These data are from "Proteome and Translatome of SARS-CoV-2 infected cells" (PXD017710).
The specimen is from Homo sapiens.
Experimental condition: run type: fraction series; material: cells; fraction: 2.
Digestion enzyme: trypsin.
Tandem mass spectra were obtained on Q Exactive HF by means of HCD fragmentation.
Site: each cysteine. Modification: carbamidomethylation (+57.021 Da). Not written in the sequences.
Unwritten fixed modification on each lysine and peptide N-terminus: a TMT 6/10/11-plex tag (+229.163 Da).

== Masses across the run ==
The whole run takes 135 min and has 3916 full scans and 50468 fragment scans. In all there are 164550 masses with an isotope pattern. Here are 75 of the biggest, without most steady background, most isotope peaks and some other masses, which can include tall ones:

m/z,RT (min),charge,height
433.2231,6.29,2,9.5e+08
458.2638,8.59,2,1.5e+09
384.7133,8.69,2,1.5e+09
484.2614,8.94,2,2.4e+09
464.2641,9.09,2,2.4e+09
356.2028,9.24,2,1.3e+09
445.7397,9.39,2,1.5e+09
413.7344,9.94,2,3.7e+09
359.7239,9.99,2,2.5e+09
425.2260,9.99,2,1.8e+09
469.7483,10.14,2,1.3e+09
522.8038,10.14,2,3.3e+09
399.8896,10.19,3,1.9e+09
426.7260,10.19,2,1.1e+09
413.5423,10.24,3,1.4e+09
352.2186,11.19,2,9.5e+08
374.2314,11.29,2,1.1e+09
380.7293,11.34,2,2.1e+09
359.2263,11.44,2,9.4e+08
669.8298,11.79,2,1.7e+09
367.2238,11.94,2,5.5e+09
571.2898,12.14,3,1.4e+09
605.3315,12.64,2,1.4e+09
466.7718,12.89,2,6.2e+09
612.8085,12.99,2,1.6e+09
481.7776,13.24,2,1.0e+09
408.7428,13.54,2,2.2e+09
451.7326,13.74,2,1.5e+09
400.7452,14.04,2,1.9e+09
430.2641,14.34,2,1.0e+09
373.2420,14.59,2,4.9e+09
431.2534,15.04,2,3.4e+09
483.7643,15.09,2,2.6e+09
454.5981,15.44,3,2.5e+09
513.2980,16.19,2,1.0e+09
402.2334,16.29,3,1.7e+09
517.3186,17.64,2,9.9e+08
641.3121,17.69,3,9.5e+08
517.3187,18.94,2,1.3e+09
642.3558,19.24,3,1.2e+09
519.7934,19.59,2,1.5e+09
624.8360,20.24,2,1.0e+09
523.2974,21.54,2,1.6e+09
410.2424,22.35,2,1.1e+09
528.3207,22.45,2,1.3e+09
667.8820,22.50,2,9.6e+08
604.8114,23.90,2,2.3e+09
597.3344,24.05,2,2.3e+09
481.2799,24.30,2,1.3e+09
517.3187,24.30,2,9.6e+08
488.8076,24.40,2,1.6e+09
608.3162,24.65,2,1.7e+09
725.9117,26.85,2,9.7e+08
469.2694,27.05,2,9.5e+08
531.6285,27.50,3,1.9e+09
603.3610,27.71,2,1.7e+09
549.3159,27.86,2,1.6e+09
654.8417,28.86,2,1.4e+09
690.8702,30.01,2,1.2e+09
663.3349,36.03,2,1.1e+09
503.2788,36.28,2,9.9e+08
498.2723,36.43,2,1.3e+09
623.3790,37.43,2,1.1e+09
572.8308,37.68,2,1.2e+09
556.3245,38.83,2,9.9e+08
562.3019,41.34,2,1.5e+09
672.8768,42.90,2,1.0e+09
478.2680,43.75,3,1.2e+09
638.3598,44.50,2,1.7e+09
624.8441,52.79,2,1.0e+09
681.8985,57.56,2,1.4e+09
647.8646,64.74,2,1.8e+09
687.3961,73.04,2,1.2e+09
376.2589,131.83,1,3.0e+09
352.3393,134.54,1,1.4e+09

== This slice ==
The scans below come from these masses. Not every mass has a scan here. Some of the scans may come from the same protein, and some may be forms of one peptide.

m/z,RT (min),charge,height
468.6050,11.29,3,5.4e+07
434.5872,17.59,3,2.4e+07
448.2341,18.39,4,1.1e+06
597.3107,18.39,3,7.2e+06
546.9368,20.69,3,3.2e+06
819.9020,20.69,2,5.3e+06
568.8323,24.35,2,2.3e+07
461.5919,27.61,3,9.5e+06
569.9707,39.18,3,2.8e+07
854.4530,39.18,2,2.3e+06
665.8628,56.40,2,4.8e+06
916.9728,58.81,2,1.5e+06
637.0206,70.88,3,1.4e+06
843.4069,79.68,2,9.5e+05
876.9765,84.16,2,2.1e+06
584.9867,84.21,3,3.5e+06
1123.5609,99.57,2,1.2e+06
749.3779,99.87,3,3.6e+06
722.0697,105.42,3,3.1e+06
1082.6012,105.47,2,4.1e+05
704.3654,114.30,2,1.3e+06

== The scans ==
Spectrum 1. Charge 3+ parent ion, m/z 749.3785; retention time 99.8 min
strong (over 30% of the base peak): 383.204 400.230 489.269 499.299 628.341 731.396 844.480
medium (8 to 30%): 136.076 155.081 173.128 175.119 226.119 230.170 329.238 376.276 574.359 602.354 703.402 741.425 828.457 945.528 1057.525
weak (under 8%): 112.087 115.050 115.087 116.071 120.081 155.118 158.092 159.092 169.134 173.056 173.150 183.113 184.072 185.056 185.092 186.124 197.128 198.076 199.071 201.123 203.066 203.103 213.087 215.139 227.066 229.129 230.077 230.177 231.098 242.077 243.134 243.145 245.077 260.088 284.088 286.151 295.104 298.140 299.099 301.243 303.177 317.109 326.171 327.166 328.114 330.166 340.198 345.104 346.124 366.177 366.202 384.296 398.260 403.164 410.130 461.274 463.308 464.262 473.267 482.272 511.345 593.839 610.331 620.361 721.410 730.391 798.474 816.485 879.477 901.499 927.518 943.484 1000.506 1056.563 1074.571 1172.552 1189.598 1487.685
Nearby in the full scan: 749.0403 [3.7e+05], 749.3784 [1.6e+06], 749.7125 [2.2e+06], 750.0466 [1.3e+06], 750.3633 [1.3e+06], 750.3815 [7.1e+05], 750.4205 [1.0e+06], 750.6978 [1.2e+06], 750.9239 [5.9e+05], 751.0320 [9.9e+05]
Hits:
  VCLEITEDGGDSIEVPGAR [near certain, 99%]
From: Serpin B5 (SERPINB5, P36952)
Explained peaks:
175.119 → y1
303.177 → y3
400.230 → y4
499.299 → y5
628.341 → y6
741.425 → y7
828.457 → y8
943.484 → y9
1000.506 → y10
1057.525 → y11
1172.552 → y12
329.238 → b1
489.269 → b2
602.354 → b3
731.396 → b4
844.480 → b5
945.528 → b6
1074.571 → b7
1189.598 → b8
158.092 → y1-NH3
229.129 → y2-NH3
286.151 → y3-NH3
383.204 → y4-NH3
482.272 → y5-NH3
610.331 → y6-H2O
927.518 → b6-H2O
1056.563 → b7-H2O
1487.685 → b12-H2O
301.243 → a1
461.274 → a2
574.359 → a3
703.402 → a4
816.485 → a5
115.050 → internal GG
155.081 → internal PG
169.134 → internal VP-CO
173.056 → internal DG
173.128 → internal SI-CO
183.113 → internal SI-H2O
185.056 → internal DS-H2O
197.128 → internal VP
201.123 → internal SI
203.066 → internal DS
203.103 → internal TE-CO
213.087 → internal TE-H2O
215.139 → internal IT
226.119 → internal PGA
227.066 → internal ED-H2O
230.077 → internal DGG
231.098 → internal TE
242.077 → internal GDS-H2O
243.134 → internal LE
245.077 → internal ED
260.088 → internal GDS
317.109 → internal GGDS
326.171 → internal EVP
328.114 → internal TED-H2O
330.166 → internal SIE
345.104 → internal DGGD
346.124 → internal TED
403.164 → internal CLE
112.087 → R-NH3 immonium
230.170 → tag ion

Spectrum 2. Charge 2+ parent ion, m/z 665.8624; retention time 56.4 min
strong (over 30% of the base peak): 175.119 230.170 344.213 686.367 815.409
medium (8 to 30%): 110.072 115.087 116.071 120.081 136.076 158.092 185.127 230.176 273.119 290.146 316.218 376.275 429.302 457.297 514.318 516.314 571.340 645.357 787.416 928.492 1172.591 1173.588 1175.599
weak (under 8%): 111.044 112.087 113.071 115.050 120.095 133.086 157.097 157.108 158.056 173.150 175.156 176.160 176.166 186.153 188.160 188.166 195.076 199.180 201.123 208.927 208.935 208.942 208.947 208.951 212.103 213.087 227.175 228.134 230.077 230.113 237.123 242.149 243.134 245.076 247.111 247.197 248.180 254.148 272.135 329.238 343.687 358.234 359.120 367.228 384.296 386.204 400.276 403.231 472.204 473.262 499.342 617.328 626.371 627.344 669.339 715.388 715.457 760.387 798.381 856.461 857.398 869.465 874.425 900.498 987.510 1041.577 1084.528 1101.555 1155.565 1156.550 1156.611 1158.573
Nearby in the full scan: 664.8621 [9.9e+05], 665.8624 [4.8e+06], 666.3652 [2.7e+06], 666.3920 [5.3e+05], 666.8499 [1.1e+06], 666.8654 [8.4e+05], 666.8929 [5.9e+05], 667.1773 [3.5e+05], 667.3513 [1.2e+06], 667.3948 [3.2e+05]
Hits:
  NLNDEILDR [near certain, 99%]
From: Sulfotransferase 1B1 (SULT1B1, O43704)
Explained peaks:
175.119 → y1
290.146 → y2
403.231 → y3
516.314 → y4
645.357 → y5
760.387 → y6
874.425 → y7
987.510 → y8
344.213 → b1
457.297 → b2
571.340 → b3
686.367 → b4
815.409 → b5
928.492 → b6
1041.577 → b7
1156.611 → b8
157.108 → y1-H2O
158.092 → y1-NH3
272.135 → y2-H2O
273.119 → y2-NH3
386.204 → y3-NH3
627.344 → y5-H2O
857.398 → y7-NH3
669.339 → b4-NH3
798.381 → b5-NH3
316.218 → a1
429.302 → a2
787.416 → a5
900.498 → a6
199.180 → internal IL-CO
227.175 → internal IL
228.134 → internal LN
230.077 → internal ND
243.134 → internal EI
245.076 → internal DE
359.120 → internal NDE
472.204 → internal LNDE
112.087 → R-NH3 immonium
230.170 → tag ion

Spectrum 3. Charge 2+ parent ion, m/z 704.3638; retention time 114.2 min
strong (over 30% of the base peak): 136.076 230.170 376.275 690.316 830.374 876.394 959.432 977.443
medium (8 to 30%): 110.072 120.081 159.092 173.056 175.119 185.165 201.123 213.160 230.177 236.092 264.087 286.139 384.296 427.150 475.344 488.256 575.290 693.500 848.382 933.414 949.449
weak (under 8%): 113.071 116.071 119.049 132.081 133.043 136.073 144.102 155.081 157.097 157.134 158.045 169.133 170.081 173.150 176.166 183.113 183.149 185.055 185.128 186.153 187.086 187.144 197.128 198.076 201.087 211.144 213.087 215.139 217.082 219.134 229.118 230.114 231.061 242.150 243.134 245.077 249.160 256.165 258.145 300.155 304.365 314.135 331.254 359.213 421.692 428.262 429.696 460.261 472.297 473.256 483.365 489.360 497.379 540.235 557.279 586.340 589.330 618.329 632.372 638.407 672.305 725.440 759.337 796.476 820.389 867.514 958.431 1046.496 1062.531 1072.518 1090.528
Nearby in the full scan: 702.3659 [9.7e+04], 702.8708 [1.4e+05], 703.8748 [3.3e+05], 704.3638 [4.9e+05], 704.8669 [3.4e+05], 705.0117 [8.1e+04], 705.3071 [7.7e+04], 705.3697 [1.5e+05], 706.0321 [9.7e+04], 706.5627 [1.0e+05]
Hits:
  EESDWTIVLS [near certain, 99%]
From: Branched-chain-amino-acid aminotransferase, cytosolic (BCAT1, P54687)
Explained peaks:
219.134 → y2
359.213 → b1
488.256 → b2
575.290 → b3
690.316 → b4
876.394 → b5
977.443 → b6
1090.528 → b7
201.123 → y2-H2O
557.279 → b3-H2O
672.305 → b4-H2O
959.432 → b6-H2O
1072.518 → b7-H2O
460.261 → a2
949.449 → a6
1062.531 → a7
159.092 → W immonium
230.170 → tag ion

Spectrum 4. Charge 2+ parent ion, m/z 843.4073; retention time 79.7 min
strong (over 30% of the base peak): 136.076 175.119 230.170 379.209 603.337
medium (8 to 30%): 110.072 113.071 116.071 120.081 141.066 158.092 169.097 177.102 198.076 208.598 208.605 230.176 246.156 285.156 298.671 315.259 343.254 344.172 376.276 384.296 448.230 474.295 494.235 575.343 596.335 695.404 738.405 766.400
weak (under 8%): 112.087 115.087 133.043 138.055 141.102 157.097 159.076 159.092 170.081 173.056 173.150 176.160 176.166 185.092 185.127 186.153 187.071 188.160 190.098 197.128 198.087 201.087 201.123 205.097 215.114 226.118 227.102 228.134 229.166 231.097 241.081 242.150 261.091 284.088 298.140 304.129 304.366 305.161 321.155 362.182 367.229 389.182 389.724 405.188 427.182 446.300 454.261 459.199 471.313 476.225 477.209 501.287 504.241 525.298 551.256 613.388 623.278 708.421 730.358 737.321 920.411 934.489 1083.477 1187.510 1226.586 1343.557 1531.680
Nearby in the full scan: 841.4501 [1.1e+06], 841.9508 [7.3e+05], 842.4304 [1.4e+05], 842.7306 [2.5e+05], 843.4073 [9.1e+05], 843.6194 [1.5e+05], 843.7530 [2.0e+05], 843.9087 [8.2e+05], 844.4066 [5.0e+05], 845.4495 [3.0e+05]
Hits:
  LMEYPAEEN[Deamidated]GFR [near certain, 99%]
From: Autophagy protein 5 (ATG5, Q9H1Y0)
Explained peaks:
175.119 → y1
379.209 → y3
494.235 → y4
623.278 → y5
920.411 → y8
1083.477 → y9
1343.557 → y11
343.254 → b1
474.295 → b2
603.337 → b3
766.400 → b4
934.489 → b6
158.092 → y1-NH3
305.161 → y2-NH3
362.182 → y3-NH3
476.225 → y4-H2O
477.209 → y4-NH3
315.259 → a1
446.300 → a2
575.343 → a3
738.405 → a4
141.102 → internal PA-CO
169.097 → internal PA
173.056 → internal N[Deamidated]G
177.102 → internal GF-CO
201.087 → internal AE
205.097 → internal GF
261.091 → internal ME
298.140 → internal PAE
427.182 → internal PAEE
112.087 → R-NH3 immonium
120.081 → F immonium
136.076 → Y immonium
230.170 → tag ion

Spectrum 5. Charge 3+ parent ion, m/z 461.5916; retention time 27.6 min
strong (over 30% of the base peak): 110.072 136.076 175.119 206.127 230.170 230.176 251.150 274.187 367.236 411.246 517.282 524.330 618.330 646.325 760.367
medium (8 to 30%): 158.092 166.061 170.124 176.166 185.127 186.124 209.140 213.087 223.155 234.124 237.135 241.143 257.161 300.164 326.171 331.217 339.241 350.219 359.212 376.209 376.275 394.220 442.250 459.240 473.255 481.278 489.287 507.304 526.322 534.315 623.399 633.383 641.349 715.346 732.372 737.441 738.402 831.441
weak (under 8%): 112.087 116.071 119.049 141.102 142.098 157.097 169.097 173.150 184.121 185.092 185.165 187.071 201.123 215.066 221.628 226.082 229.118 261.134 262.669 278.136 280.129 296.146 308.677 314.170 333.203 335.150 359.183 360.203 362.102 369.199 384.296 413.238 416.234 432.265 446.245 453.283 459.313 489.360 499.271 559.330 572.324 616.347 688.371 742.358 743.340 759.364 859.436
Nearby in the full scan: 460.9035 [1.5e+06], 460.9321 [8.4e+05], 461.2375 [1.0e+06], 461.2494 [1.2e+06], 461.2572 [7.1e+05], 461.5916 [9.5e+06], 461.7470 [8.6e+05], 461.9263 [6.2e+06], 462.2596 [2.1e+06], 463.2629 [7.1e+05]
Hits:
  ETGENVLHVR [near certain, 99%]
From: Bifunctional UDP-N-acetylglucosamine 2-epimerase/N-acetylmannosamine kinase (GNE, Q9Y223)
Explained peaks:
175.119 → y1
274.187 → y2
411.246 → y3
206.127 → y3(2+)
524.330 → y4
262.669 → y4(2+)
623.399 → y5
737.441 → y6
359.212 → b1
517.282 → b3
646.325 → b4
760.367 → b5
859.436 → b6
158.092 → y1-NH3
257.161 → y2-NH3
394.220 → y3-NH3
507.304 → y4-NH3
442.250 → b2-H2O
499.271 → b3-H2O
742.358 → b5-H2O
743.340 → b5-NH3
331.217 → a1
432.265 → a2
489.287 → a3
618.330 → a4
732.372 → a5
831.441 → a6
187.071 → internal GE
209.140 → internal HV-CO
223.155 → internal LH-CO
237.135 → internal HV
251.150 → internal LH
350.219 → internal VLH
110.072 → H immonium
112.087 → R-NH3 immonium
230.170 → tag ion

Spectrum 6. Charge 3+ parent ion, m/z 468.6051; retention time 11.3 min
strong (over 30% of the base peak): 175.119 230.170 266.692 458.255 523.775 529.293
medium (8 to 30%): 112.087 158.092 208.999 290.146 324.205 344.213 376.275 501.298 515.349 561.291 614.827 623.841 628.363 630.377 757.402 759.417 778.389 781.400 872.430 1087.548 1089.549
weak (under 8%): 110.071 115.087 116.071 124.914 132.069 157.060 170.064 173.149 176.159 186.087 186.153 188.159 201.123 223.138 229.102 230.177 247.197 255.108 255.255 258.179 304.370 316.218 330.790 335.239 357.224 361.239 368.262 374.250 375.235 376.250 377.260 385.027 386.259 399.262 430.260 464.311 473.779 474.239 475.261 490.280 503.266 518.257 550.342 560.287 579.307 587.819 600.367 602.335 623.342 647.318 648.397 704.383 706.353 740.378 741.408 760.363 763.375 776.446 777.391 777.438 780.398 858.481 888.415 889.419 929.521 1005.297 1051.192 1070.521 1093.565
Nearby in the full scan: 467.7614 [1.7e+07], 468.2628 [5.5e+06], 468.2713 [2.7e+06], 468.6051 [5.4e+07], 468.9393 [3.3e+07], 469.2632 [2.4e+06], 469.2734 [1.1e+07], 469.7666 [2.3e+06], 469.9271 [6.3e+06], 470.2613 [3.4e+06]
Hits:
  NNAVEDRK [near certain, 99%]
From: CUGBP Elav-like family member 1 (CELF1, Q92879)
Explained peaks:
376.275 → y1
266.692 → y2(2+)
324.205 → y3(2+)
776.446 → y4
473.779 → y6(2+)
344.213 → b1
458.255 → b2
529.293 → b3
628.363 → b4
757.402 → b5
872.430 → b6
515.349 → y2-NH3
258.179 → y2-NH3(2+)
630.377 → y3-NH3
759.417 → y4-NH3
858.481 → y5-NH3
929.521 → y6-NH3
740.378 → b5-NH3
316.218 → a1
430.260 → a2
501.298 → a3
600.367 → a4
112.087 → R-NH3 immonium
230.170 → tag ion

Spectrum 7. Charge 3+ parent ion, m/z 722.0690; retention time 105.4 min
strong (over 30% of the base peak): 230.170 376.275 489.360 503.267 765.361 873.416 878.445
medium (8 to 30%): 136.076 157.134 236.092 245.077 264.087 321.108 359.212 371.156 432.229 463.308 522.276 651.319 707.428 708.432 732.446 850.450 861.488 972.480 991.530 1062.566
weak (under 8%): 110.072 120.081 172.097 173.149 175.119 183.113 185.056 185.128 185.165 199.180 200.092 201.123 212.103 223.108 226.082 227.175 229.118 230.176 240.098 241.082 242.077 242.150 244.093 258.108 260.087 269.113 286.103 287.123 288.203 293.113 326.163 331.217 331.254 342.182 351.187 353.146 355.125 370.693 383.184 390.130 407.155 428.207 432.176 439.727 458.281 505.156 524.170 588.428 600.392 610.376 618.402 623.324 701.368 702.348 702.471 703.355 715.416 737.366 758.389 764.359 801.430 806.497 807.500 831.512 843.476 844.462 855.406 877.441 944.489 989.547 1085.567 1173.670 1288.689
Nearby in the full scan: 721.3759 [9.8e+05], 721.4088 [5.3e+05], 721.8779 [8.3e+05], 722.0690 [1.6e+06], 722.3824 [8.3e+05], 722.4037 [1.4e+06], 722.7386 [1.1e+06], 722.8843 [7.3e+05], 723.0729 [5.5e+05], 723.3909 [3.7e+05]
Hits:
  EYENIIALQENELK [near certain, 99%]
From: Nucleobindin-2 (NUCB2, P80303)
Explained peaks:
376.275 → y1
489.360 → y2
618.402 → y3
732.446 → y4
861.488 → y5
989.547 → y6
1173.670 → y8
359.212 → b1
522.276 → b2
651.319 → b3
765.361 → b4
878.445 → b5
991.530 → b6
1062.566 → b7
600.392 → y3-H2O
715.416 → y4-NH3
843.476 → y5-H2O
844.462 → y5-NH3
331.217 → a1
623.324 → a3
737.366 → a4
850.450 → a5
157.134 → internal IA-CO
185.128 → internal IA
199.180 → internal II-CO
226.082 → internal EN-H2O
227.175 → internal II
240.098 → internal QE-H2O
242.150 → internal LQ
244.093 → internal EN
258.108 → internal QE
293.113 → internal YE
407.155 → internal YEN
136.076 → Y immonium
230.170 → tag ion

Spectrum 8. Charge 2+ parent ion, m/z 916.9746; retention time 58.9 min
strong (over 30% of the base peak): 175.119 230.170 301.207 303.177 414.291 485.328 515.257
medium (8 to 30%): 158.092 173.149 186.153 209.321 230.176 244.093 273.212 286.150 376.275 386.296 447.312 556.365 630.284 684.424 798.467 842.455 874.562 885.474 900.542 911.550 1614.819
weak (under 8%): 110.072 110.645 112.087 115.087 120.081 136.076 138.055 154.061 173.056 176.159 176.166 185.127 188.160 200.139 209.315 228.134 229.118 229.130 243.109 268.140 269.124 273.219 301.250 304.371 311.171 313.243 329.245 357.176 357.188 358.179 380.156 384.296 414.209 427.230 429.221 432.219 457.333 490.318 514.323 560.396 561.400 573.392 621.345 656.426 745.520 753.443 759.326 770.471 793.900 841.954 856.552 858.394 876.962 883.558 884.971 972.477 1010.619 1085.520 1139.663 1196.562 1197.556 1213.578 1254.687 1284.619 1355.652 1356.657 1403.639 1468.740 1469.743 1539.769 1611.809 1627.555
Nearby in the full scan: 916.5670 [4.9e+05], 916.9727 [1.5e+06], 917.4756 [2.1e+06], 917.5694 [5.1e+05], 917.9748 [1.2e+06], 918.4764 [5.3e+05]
Hits:
  ALAAQNIVEDM[Oxidation]EQR [near certain, 99%]
From: UDP-N-acetylhexosamine pyrophosphorylase (UAP1, Q16222)
Explained peaks:
175.119 → y1
303.177 → y2
432.219 → y3
301.207 → b1
414.291 → b2
485.328 → b3
556.365 → b4
684.424 → b5
798.467 → b6
911.550 → b7
1010.619 → b8
1139.663 → b9
1254.687 → b10
158.092 → y1-NH3
286.150 → y2-NH3
414.209 → y3-H2O
515.257 → y4-CH4SO
759.326 → y6-CH4SO
858.394 → y7-CH4SO
1085.520 → y9-CH4SO
1213.578 → y10-CH4SO
630.284 → y10-H2O(2+)
1284.619 → y11-CH4SO
1355.652 → y12-CH4SO
1468.740 → y13-CH4SO
273.212 → a1
386.296 → a2
457.333 → a3
656.426 → a5
770.471 → a6
883.558 → a7
884.971 → p-CH4SO(2+)
427.230 → internal AQNI
112.087 → R-NH3 immonium
230.170 → tag ion
1356.657 → y12-CH4SO M+1
1469.743 → y13-CH4SO M+1

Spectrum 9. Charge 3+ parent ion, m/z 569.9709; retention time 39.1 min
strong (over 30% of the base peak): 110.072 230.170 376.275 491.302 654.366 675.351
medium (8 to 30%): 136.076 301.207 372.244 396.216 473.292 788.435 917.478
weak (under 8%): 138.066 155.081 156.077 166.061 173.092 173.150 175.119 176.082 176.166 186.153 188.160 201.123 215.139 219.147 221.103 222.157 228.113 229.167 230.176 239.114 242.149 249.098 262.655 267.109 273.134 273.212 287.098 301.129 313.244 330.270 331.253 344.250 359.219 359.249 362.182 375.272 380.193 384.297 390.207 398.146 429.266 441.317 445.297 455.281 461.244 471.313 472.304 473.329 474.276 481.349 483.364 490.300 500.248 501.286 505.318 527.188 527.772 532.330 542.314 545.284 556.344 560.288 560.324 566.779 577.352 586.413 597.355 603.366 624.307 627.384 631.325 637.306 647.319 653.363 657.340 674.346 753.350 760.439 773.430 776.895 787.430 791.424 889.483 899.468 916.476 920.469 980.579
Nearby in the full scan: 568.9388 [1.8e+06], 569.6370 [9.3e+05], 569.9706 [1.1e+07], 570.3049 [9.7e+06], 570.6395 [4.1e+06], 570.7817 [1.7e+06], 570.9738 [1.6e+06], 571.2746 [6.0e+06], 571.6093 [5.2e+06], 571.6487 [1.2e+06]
Hits:
  AATSDLEHYDK [near certain, 99%]
From: Nucleobindin-2 (NUCB2, P80303)
Explained peaks:
376.275 → y1
491.302 → y2
654.366 → y3
791.424 → y4
396.216 → y4(2+)
920.469 → y5
301.207 → b1
372.244 → b2
473.292 → b3
560.324 → b4
675.351 → b5
788.435 → b6
917.478 → b7
527.772 → b8(2+)
359.249 → y1-NH3
474.276 → y2-NH3
455.281 → b3-H2O
542.314 → b4-H2O
657.340 → b5-H2O
899.468 → b7-H2O
273.212 → a1
344.250 → a2
445.297 → a3
532.330 → a4
760.439 → a6
889.483 → a7
155.081 → internal AT-H2O
173.092 → internal AT
239.114 → internal EH-CO
249.098 → internal EH-H2O
267.109 → internal EH
273.134 → internal HY-CO
301.129 → internal HY
362.182 → internal LEH-H2O
380.193 → internal LEH
110.072 → H immonium
136.076 → Y immonium
230.170 → tag ion

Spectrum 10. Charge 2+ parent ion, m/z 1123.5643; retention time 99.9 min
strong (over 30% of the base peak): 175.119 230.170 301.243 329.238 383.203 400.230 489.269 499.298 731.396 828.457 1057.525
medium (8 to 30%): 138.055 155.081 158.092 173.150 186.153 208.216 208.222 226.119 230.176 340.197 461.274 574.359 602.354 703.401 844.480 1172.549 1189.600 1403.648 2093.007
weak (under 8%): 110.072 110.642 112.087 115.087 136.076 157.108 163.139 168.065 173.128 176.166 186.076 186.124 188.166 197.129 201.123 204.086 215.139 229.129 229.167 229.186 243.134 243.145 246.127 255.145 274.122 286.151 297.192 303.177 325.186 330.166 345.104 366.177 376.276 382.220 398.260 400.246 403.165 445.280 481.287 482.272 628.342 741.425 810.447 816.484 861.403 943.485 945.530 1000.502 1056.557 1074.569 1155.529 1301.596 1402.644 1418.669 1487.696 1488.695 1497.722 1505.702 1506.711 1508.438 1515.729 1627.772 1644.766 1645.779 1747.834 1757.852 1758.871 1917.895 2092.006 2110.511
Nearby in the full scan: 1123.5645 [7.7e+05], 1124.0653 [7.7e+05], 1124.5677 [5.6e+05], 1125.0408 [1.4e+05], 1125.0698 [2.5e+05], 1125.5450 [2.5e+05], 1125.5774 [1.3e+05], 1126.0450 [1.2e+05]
Same neutral mass as scan 1, at another charge and at about the same time. Shared peaks include scan 1's y5, y6, y7, y8, y9, y10, y11 and y12.
Hits:
  VCLEITEDGGDSIEVPGAR [near certain, 99%]
From: Serpin B5 (SERPINB5, P36952)
Explained peaks:
175.119 → y1
303.177 → y3
400.230 → y4
499.298 → y5
628.342 → y6
741.425 → y7
828.457 → y8
943.485 → y9
1000.502 → y10
1057.525 → y11
1172.549 → y12
1301.596 → y13
1402.644 → y14
1515.729 → y15
1644.766 → y16
1757.852 → y17
1917.895 → y18
329.238 → b1
489.269 → b2
602.354 → b3
731.396 → b4
844.480 → b5
945.530 → b6
1074.569 → b7
1189.600 → b8
1418.669 → b11
1505.702 → b12
1747.834 → b14
157.108 → y1-H2O
158.092 → y1-NH3
229.129 → y2-NH3
286.151 → y3-NH3
382.220 → y4-H2O
383.203 → y4-NH3
482.272 → y5-NH3
810.447 → y8-H2O
1155.529 → y12-NH3
1497.722 → y15-H2O
1056.557 → b7-H2O
1487.696 → b12-H2O
301.243 → a1
461.274 → a2
574.359 → a3
703.401 → a4
816.484 → a5
155.081 → internal PG
173.128 → internal SI-CO
197.129 → internal VP
201.123 → internal SI
215.139 → internal IT
226.119 → internal PGA
243.134 → internal LE
246.127 → internal CL-CO
274.122 → internal CL
325.186 → internal VPGA
330.166 → internal SIE
345.104 → internal DGGD
403.165 → internal CLE
112.087 → R-NH3 immonium
230.170 → tag ion
1403.648 → y14 M+1
1488.695 → b12-H2O M+1
1506.711 → b12 M+1
1645.779 → y16 M+1
1758.871 → y17 M+1

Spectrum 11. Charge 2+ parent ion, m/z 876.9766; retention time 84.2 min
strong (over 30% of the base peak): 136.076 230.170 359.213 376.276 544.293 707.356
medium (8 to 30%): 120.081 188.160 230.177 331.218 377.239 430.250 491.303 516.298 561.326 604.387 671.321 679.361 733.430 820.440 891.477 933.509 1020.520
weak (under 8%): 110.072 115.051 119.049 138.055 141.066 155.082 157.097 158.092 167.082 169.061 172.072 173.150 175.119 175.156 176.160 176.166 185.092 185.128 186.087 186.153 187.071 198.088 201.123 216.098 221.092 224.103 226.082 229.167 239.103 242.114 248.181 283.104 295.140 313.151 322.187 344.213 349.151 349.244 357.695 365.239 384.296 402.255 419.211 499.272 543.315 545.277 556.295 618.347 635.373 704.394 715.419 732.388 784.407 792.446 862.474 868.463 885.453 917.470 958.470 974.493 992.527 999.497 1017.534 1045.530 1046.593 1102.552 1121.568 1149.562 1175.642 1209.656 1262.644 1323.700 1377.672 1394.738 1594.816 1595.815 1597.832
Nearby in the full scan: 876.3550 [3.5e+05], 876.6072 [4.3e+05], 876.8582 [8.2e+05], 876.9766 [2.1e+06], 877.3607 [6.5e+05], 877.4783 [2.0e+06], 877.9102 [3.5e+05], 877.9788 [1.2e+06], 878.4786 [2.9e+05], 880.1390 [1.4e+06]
Hits:
  EANYIAEELDK [near certain, 99%]
From: Kinesin-like protein KIF13B (KIF13B, Q9NQT8)
Explained peaks:
376.276 → y1
491.303 → y2
604.387 → y3
733.430 → y4
862.474 → y5
933.509 → y6
1046.593 → y7
1209.656 → y8
1323.700 → y9
1394.738 → y10
359.213 → b1
430.250 → b2
544.293 → b3
707.356 → b4
820.440 → b5
891.477 → b6
1020.520 → b7
1149.562 → b8
1262.644 → b9
1377.672 → b10
715.419 → y4-H2O
331.218 → a1
402.255 → a2
516.298 → a3
679.361 → a4
792.446 → a5
992.527 → a7
1121.568 → a8
868.463 → p-NH3(2+)
158.092 → internal AN-CO
185.128 → internal IA
186.087 → internal AN
349.151 → internal ANY
136.076 → Y immonium
230.170 → tag ion

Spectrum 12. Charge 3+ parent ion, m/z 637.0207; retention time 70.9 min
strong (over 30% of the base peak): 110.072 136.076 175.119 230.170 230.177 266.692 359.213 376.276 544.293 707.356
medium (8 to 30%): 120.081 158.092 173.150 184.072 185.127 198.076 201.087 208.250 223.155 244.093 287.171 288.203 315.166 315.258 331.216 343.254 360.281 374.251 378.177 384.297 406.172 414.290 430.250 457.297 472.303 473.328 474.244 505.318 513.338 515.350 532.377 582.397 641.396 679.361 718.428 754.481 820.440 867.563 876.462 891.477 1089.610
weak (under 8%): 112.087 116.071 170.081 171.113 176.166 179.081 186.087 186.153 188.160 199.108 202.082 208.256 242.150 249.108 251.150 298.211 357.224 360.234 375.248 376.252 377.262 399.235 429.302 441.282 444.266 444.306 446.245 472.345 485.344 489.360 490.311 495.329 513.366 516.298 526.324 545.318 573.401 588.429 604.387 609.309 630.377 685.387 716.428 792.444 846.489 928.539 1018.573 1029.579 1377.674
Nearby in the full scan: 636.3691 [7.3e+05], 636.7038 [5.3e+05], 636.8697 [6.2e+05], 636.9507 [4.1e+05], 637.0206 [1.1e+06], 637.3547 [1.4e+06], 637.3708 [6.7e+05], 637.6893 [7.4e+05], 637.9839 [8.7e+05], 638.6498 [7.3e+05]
Relative to scan 11, the neutral mass is about 156.10 Da heavier. Recurring here: scan 11's b1, b2, b3, b4, b5, b6 and b10. Moved by the same mass: that scan's y1 to 532.377 (y2 here), y5 to 1018.573 (y6 here), y6 to 1089.610 (y7 here).
Hits:
  EANYIAEELDKR [near certain, 99%]
From: Kinesin-like protein KIF13B (KIF13B, Q9NQT8)
Explained peaks:
175.119 → y1
532.377 → y2
266.692 → y2(2+)
1018.573 → y6
1089.610 → y7
359.213 → b1
430.250 → b2
544.293 → b3
707.356 → b4
820.440 → b5
891.477 → b6
1377.674 → b10
158.092 → y1-NH3
515.350 → y2-NH3
630.377 → y3-NH3
331.216 → a1
516.298 → a3
679.361 → a4
792.444 → a5
112.087 → R-NH3 immonium
136.076 → Y immonium
230.170 → tag ion

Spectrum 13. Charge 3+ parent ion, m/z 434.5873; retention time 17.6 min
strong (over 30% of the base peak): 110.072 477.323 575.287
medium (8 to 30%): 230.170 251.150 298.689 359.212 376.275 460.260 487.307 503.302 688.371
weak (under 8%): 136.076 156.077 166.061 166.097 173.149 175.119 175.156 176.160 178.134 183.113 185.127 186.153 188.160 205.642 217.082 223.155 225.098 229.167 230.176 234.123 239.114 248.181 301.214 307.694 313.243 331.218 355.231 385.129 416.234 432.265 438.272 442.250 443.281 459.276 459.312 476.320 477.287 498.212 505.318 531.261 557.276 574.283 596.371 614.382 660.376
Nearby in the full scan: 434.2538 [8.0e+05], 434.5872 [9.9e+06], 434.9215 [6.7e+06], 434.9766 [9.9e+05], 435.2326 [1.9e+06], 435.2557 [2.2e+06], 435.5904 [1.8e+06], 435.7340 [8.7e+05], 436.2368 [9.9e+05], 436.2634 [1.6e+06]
Hits:
  ETDLHTK [near certain, 99%]
From: Kinesin-like protein KIF13B (KIF13B, Q9NQT8)
Explained peaks:
376.275 → y1
477.323 → y2
614.382 → y3
307.694 → y3(2+)
359.212 → b1
460.260 → b2
575.287 → b3
688.371 → b4
459.312 → y2-H2O
596.371 → y3-H2O
298.689 → y3-H2O(2+)
355.231 → y4-H2O(2+)
442.250 → b2-H2O
557.276 → b3-H2O
331.218 → a1
432.265 → a2
660.376 → a4
217.082 → internal TD
223.155 → internal LH-CO
239.114 → internal HT
251.150 → internal LH
110.072 → H immonium
230.170 → tag ion

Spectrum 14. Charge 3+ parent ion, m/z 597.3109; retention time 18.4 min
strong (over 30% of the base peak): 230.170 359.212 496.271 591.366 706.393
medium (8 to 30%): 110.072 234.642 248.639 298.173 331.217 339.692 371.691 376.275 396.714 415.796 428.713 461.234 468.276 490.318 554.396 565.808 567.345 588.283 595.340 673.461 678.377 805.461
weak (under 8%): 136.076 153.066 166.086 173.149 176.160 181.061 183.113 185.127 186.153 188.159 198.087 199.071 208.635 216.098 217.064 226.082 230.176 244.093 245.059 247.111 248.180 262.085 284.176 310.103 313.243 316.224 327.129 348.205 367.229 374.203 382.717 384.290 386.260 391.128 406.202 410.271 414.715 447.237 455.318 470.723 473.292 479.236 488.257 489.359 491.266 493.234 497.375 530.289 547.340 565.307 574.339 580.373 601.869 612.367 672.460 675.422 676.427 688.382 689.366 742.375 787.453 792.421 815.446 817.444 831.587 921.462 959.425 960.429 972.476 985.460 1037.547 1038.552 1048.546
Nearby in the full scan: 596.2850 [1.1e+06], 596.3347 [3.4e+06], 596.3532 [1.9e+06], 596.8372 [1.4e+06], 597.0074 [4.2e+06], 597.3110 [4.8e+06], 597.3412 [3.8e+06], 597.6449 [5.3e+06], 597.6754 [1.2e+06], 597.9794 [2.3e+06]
Hits:
  EHVM[Oxidation]NEVDTNK [near certain, 99%]
From: Nucleobindin-2 (NUCB2, P80303)
Explained peaks:
376.275 → y1
490.318 → y2
591.366 → y3
706.393 → y4
805.461 → y5
1048.546 → y7
359.212 → b1
496.271 → b2
248.639 → b2(2+)
595.340 → b3
298.173 → b3(2+)
742.375 → b4
371.691 → b4(2+)
428.713 → b5(2+)
985.460 → b6
493.234 → b6(2+)
473.292 → y2-NH3
574.339 → y3-NH3
688.382 → y4-H2O
689.366 → y4-NH3
787.453 → y5-H2O
678.377 → b4-CH4SO
792.421 → b5-CH4SO
921.462 → b6-CH4SO
331.217 → a1
468.276 → a2
567.345 → a3
198.087 → internal TN-H2O
216.098 → internal TN
226.082 → internal NE-H2O
244.093 → internal NE
247.111 → internal VM[Oxidation]
262.085 → internal M[Oxidation]N
391.128 → internal M[Oxidation]NE
110.072 → H immonium
230.170 → tag ion

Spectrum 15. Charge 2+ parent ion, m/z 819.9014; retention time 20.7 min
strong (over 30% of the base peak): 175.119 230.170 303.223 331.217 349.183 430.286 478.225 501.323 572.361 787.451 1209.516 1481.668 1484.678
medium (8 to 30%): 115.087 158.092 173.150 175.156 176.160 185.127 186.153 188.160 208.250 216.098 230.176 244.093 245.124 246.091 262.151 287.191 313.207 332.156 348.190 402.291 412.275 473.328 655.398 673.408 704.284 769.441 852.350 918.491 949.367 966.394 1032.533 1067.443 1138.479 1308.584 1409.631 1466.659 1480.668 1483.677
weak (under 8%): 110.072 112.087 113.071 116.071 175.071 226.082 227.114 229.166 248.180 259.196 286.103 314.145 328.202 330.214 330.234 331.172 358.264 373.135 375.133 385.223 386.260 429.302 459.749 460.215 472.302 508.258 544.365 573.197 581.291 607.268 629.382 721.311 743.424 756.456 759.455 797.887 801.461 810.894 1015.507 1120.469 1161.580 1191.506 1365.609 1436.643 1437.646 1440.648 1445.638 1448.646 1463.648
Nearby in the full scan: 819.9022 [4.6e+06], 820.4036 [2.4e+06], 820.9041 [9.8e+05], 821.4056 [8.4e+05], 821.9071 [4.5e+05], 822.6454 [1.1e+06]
Hits:
  TVAATNMNEESSR [near certain, 99%]
From: Kinesin-like protein KIF13B (KIF13B, Q9NQT8) (or a close relative)
Explained peaks:
175.119 → y1
262.151 → y2
349.183 → y3
478.225 → y4
607.268 → y5
721.311 → y6
852.350 → y7
966.394 → y8
1067.443 → y9
1138.479 → y10
1209.516 → y11
1308.584 → y12
331.217 → b1
430.286 → b2
501.323 → b3
572.361 → b4
673.408 → b5
787.451 → b6
918.491 → b7
1032.533 → b8
1161.580 → b9
158.092 → y1-NH3
245.124 → y2-NH3
331.172 → y3-H2O
332.156 → y3-NH3
460.215 → y4-H2O
704.284 → y6-NH3
949.367 → y8-NH3
1120.469 → y10-H2O
1191.506 → y11-H2O
412.275 → b2-H2O
655.398 → b5-H2O
769.441 → b6-H2O
1015.507 → b8-NH3
303.223 → a1
402.291 → a2
473.328 → a3
544.365 → a4
759.455 → a6
810.894 → p-H2O(2+)
175.071 → internal SS
216.098 → internal TN
226.082 → internal NE-H2O
244.093 → internal NE
246.091 → internal NM
373.135 → internal NEE
375.133 → internal MNE
112.087 → R-NH3 immonium
230.170 → tag ion

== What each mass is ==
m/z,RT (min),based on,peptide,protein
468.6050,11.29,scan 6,NNAVEDRK,CELF1
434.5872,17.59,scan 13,ETDLHTK,KIF13B
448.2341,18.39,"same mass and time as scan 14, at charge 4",EHVM[Oxidation]NEVDTNK,NUCB2
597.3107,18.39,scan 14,EHVM[Oxidation]NEVDTNK,NUCB2
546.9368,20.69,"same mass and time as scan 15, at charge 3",TVAATNMNEESSR,KIF13B (or a close relative)
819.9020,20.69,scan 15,TVAATNMNEESSR,KIF13B (or a close relative)
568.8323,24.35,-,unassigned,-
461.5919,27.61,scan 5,ETGENVLHVR,GNE
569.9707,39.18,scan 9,AATSDLEHYDK,NUCB2
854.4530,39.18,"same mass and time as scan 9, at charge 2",AATSDLEHYDK,NUCB2
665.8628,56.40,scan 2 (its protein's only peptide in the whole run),NLNDEILDR,SULT1B1 (rests on one peptide)
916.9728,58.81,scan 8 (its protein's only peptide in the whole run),ALAAQNIVEDM[Oxidation]EQR,UAP1 (rests on one peptide)
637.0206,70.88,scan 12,EANYIAEELDKR,KIF13B
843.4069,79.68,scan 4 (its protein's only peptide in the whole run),LMEYPAEEN[Deamidated]GFR,ATG5 (rests on one peptide)
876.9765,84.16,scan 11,EANYIAEELDK,KIF13B
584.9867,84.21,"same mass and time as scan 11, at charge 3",EANYIAEELDK,KIF13B
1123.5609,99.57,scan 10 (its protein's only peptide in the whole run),VCLEITEDGGDSIEVPGAR,SERPINB5 (rests on one peptide)
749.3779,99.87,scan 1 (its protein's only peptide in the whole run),VCLEITEDGGDSIEVPGAR,SERPINB5 (rests on one peptide)
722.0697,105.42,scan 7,EYENIIALQENELK,NUCB2
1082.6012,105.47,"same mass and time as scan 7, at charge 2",EYENIIALQENELK,NUCB2
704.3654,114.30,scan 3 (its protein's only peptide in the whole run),EESDWTIVLS,BCAT1 (rests on one peptide)

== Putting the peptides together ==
- Scans 7, 9 and 14: 3 peptides of Nucleobindin-2 (NUCB2, P80303). These scans cover residues 161-171, 299-309 and 349-362 of its 420 residues.
- Scans 11, 12, 13 and 15: 4 peptides of Kinesin-like protein KIF13B (KIF13B, Q9NQT8). These scans cover residues 19-25, 209-221 and 699-710 of its 1826 residues. 1 of the peptides could also come from a close relative.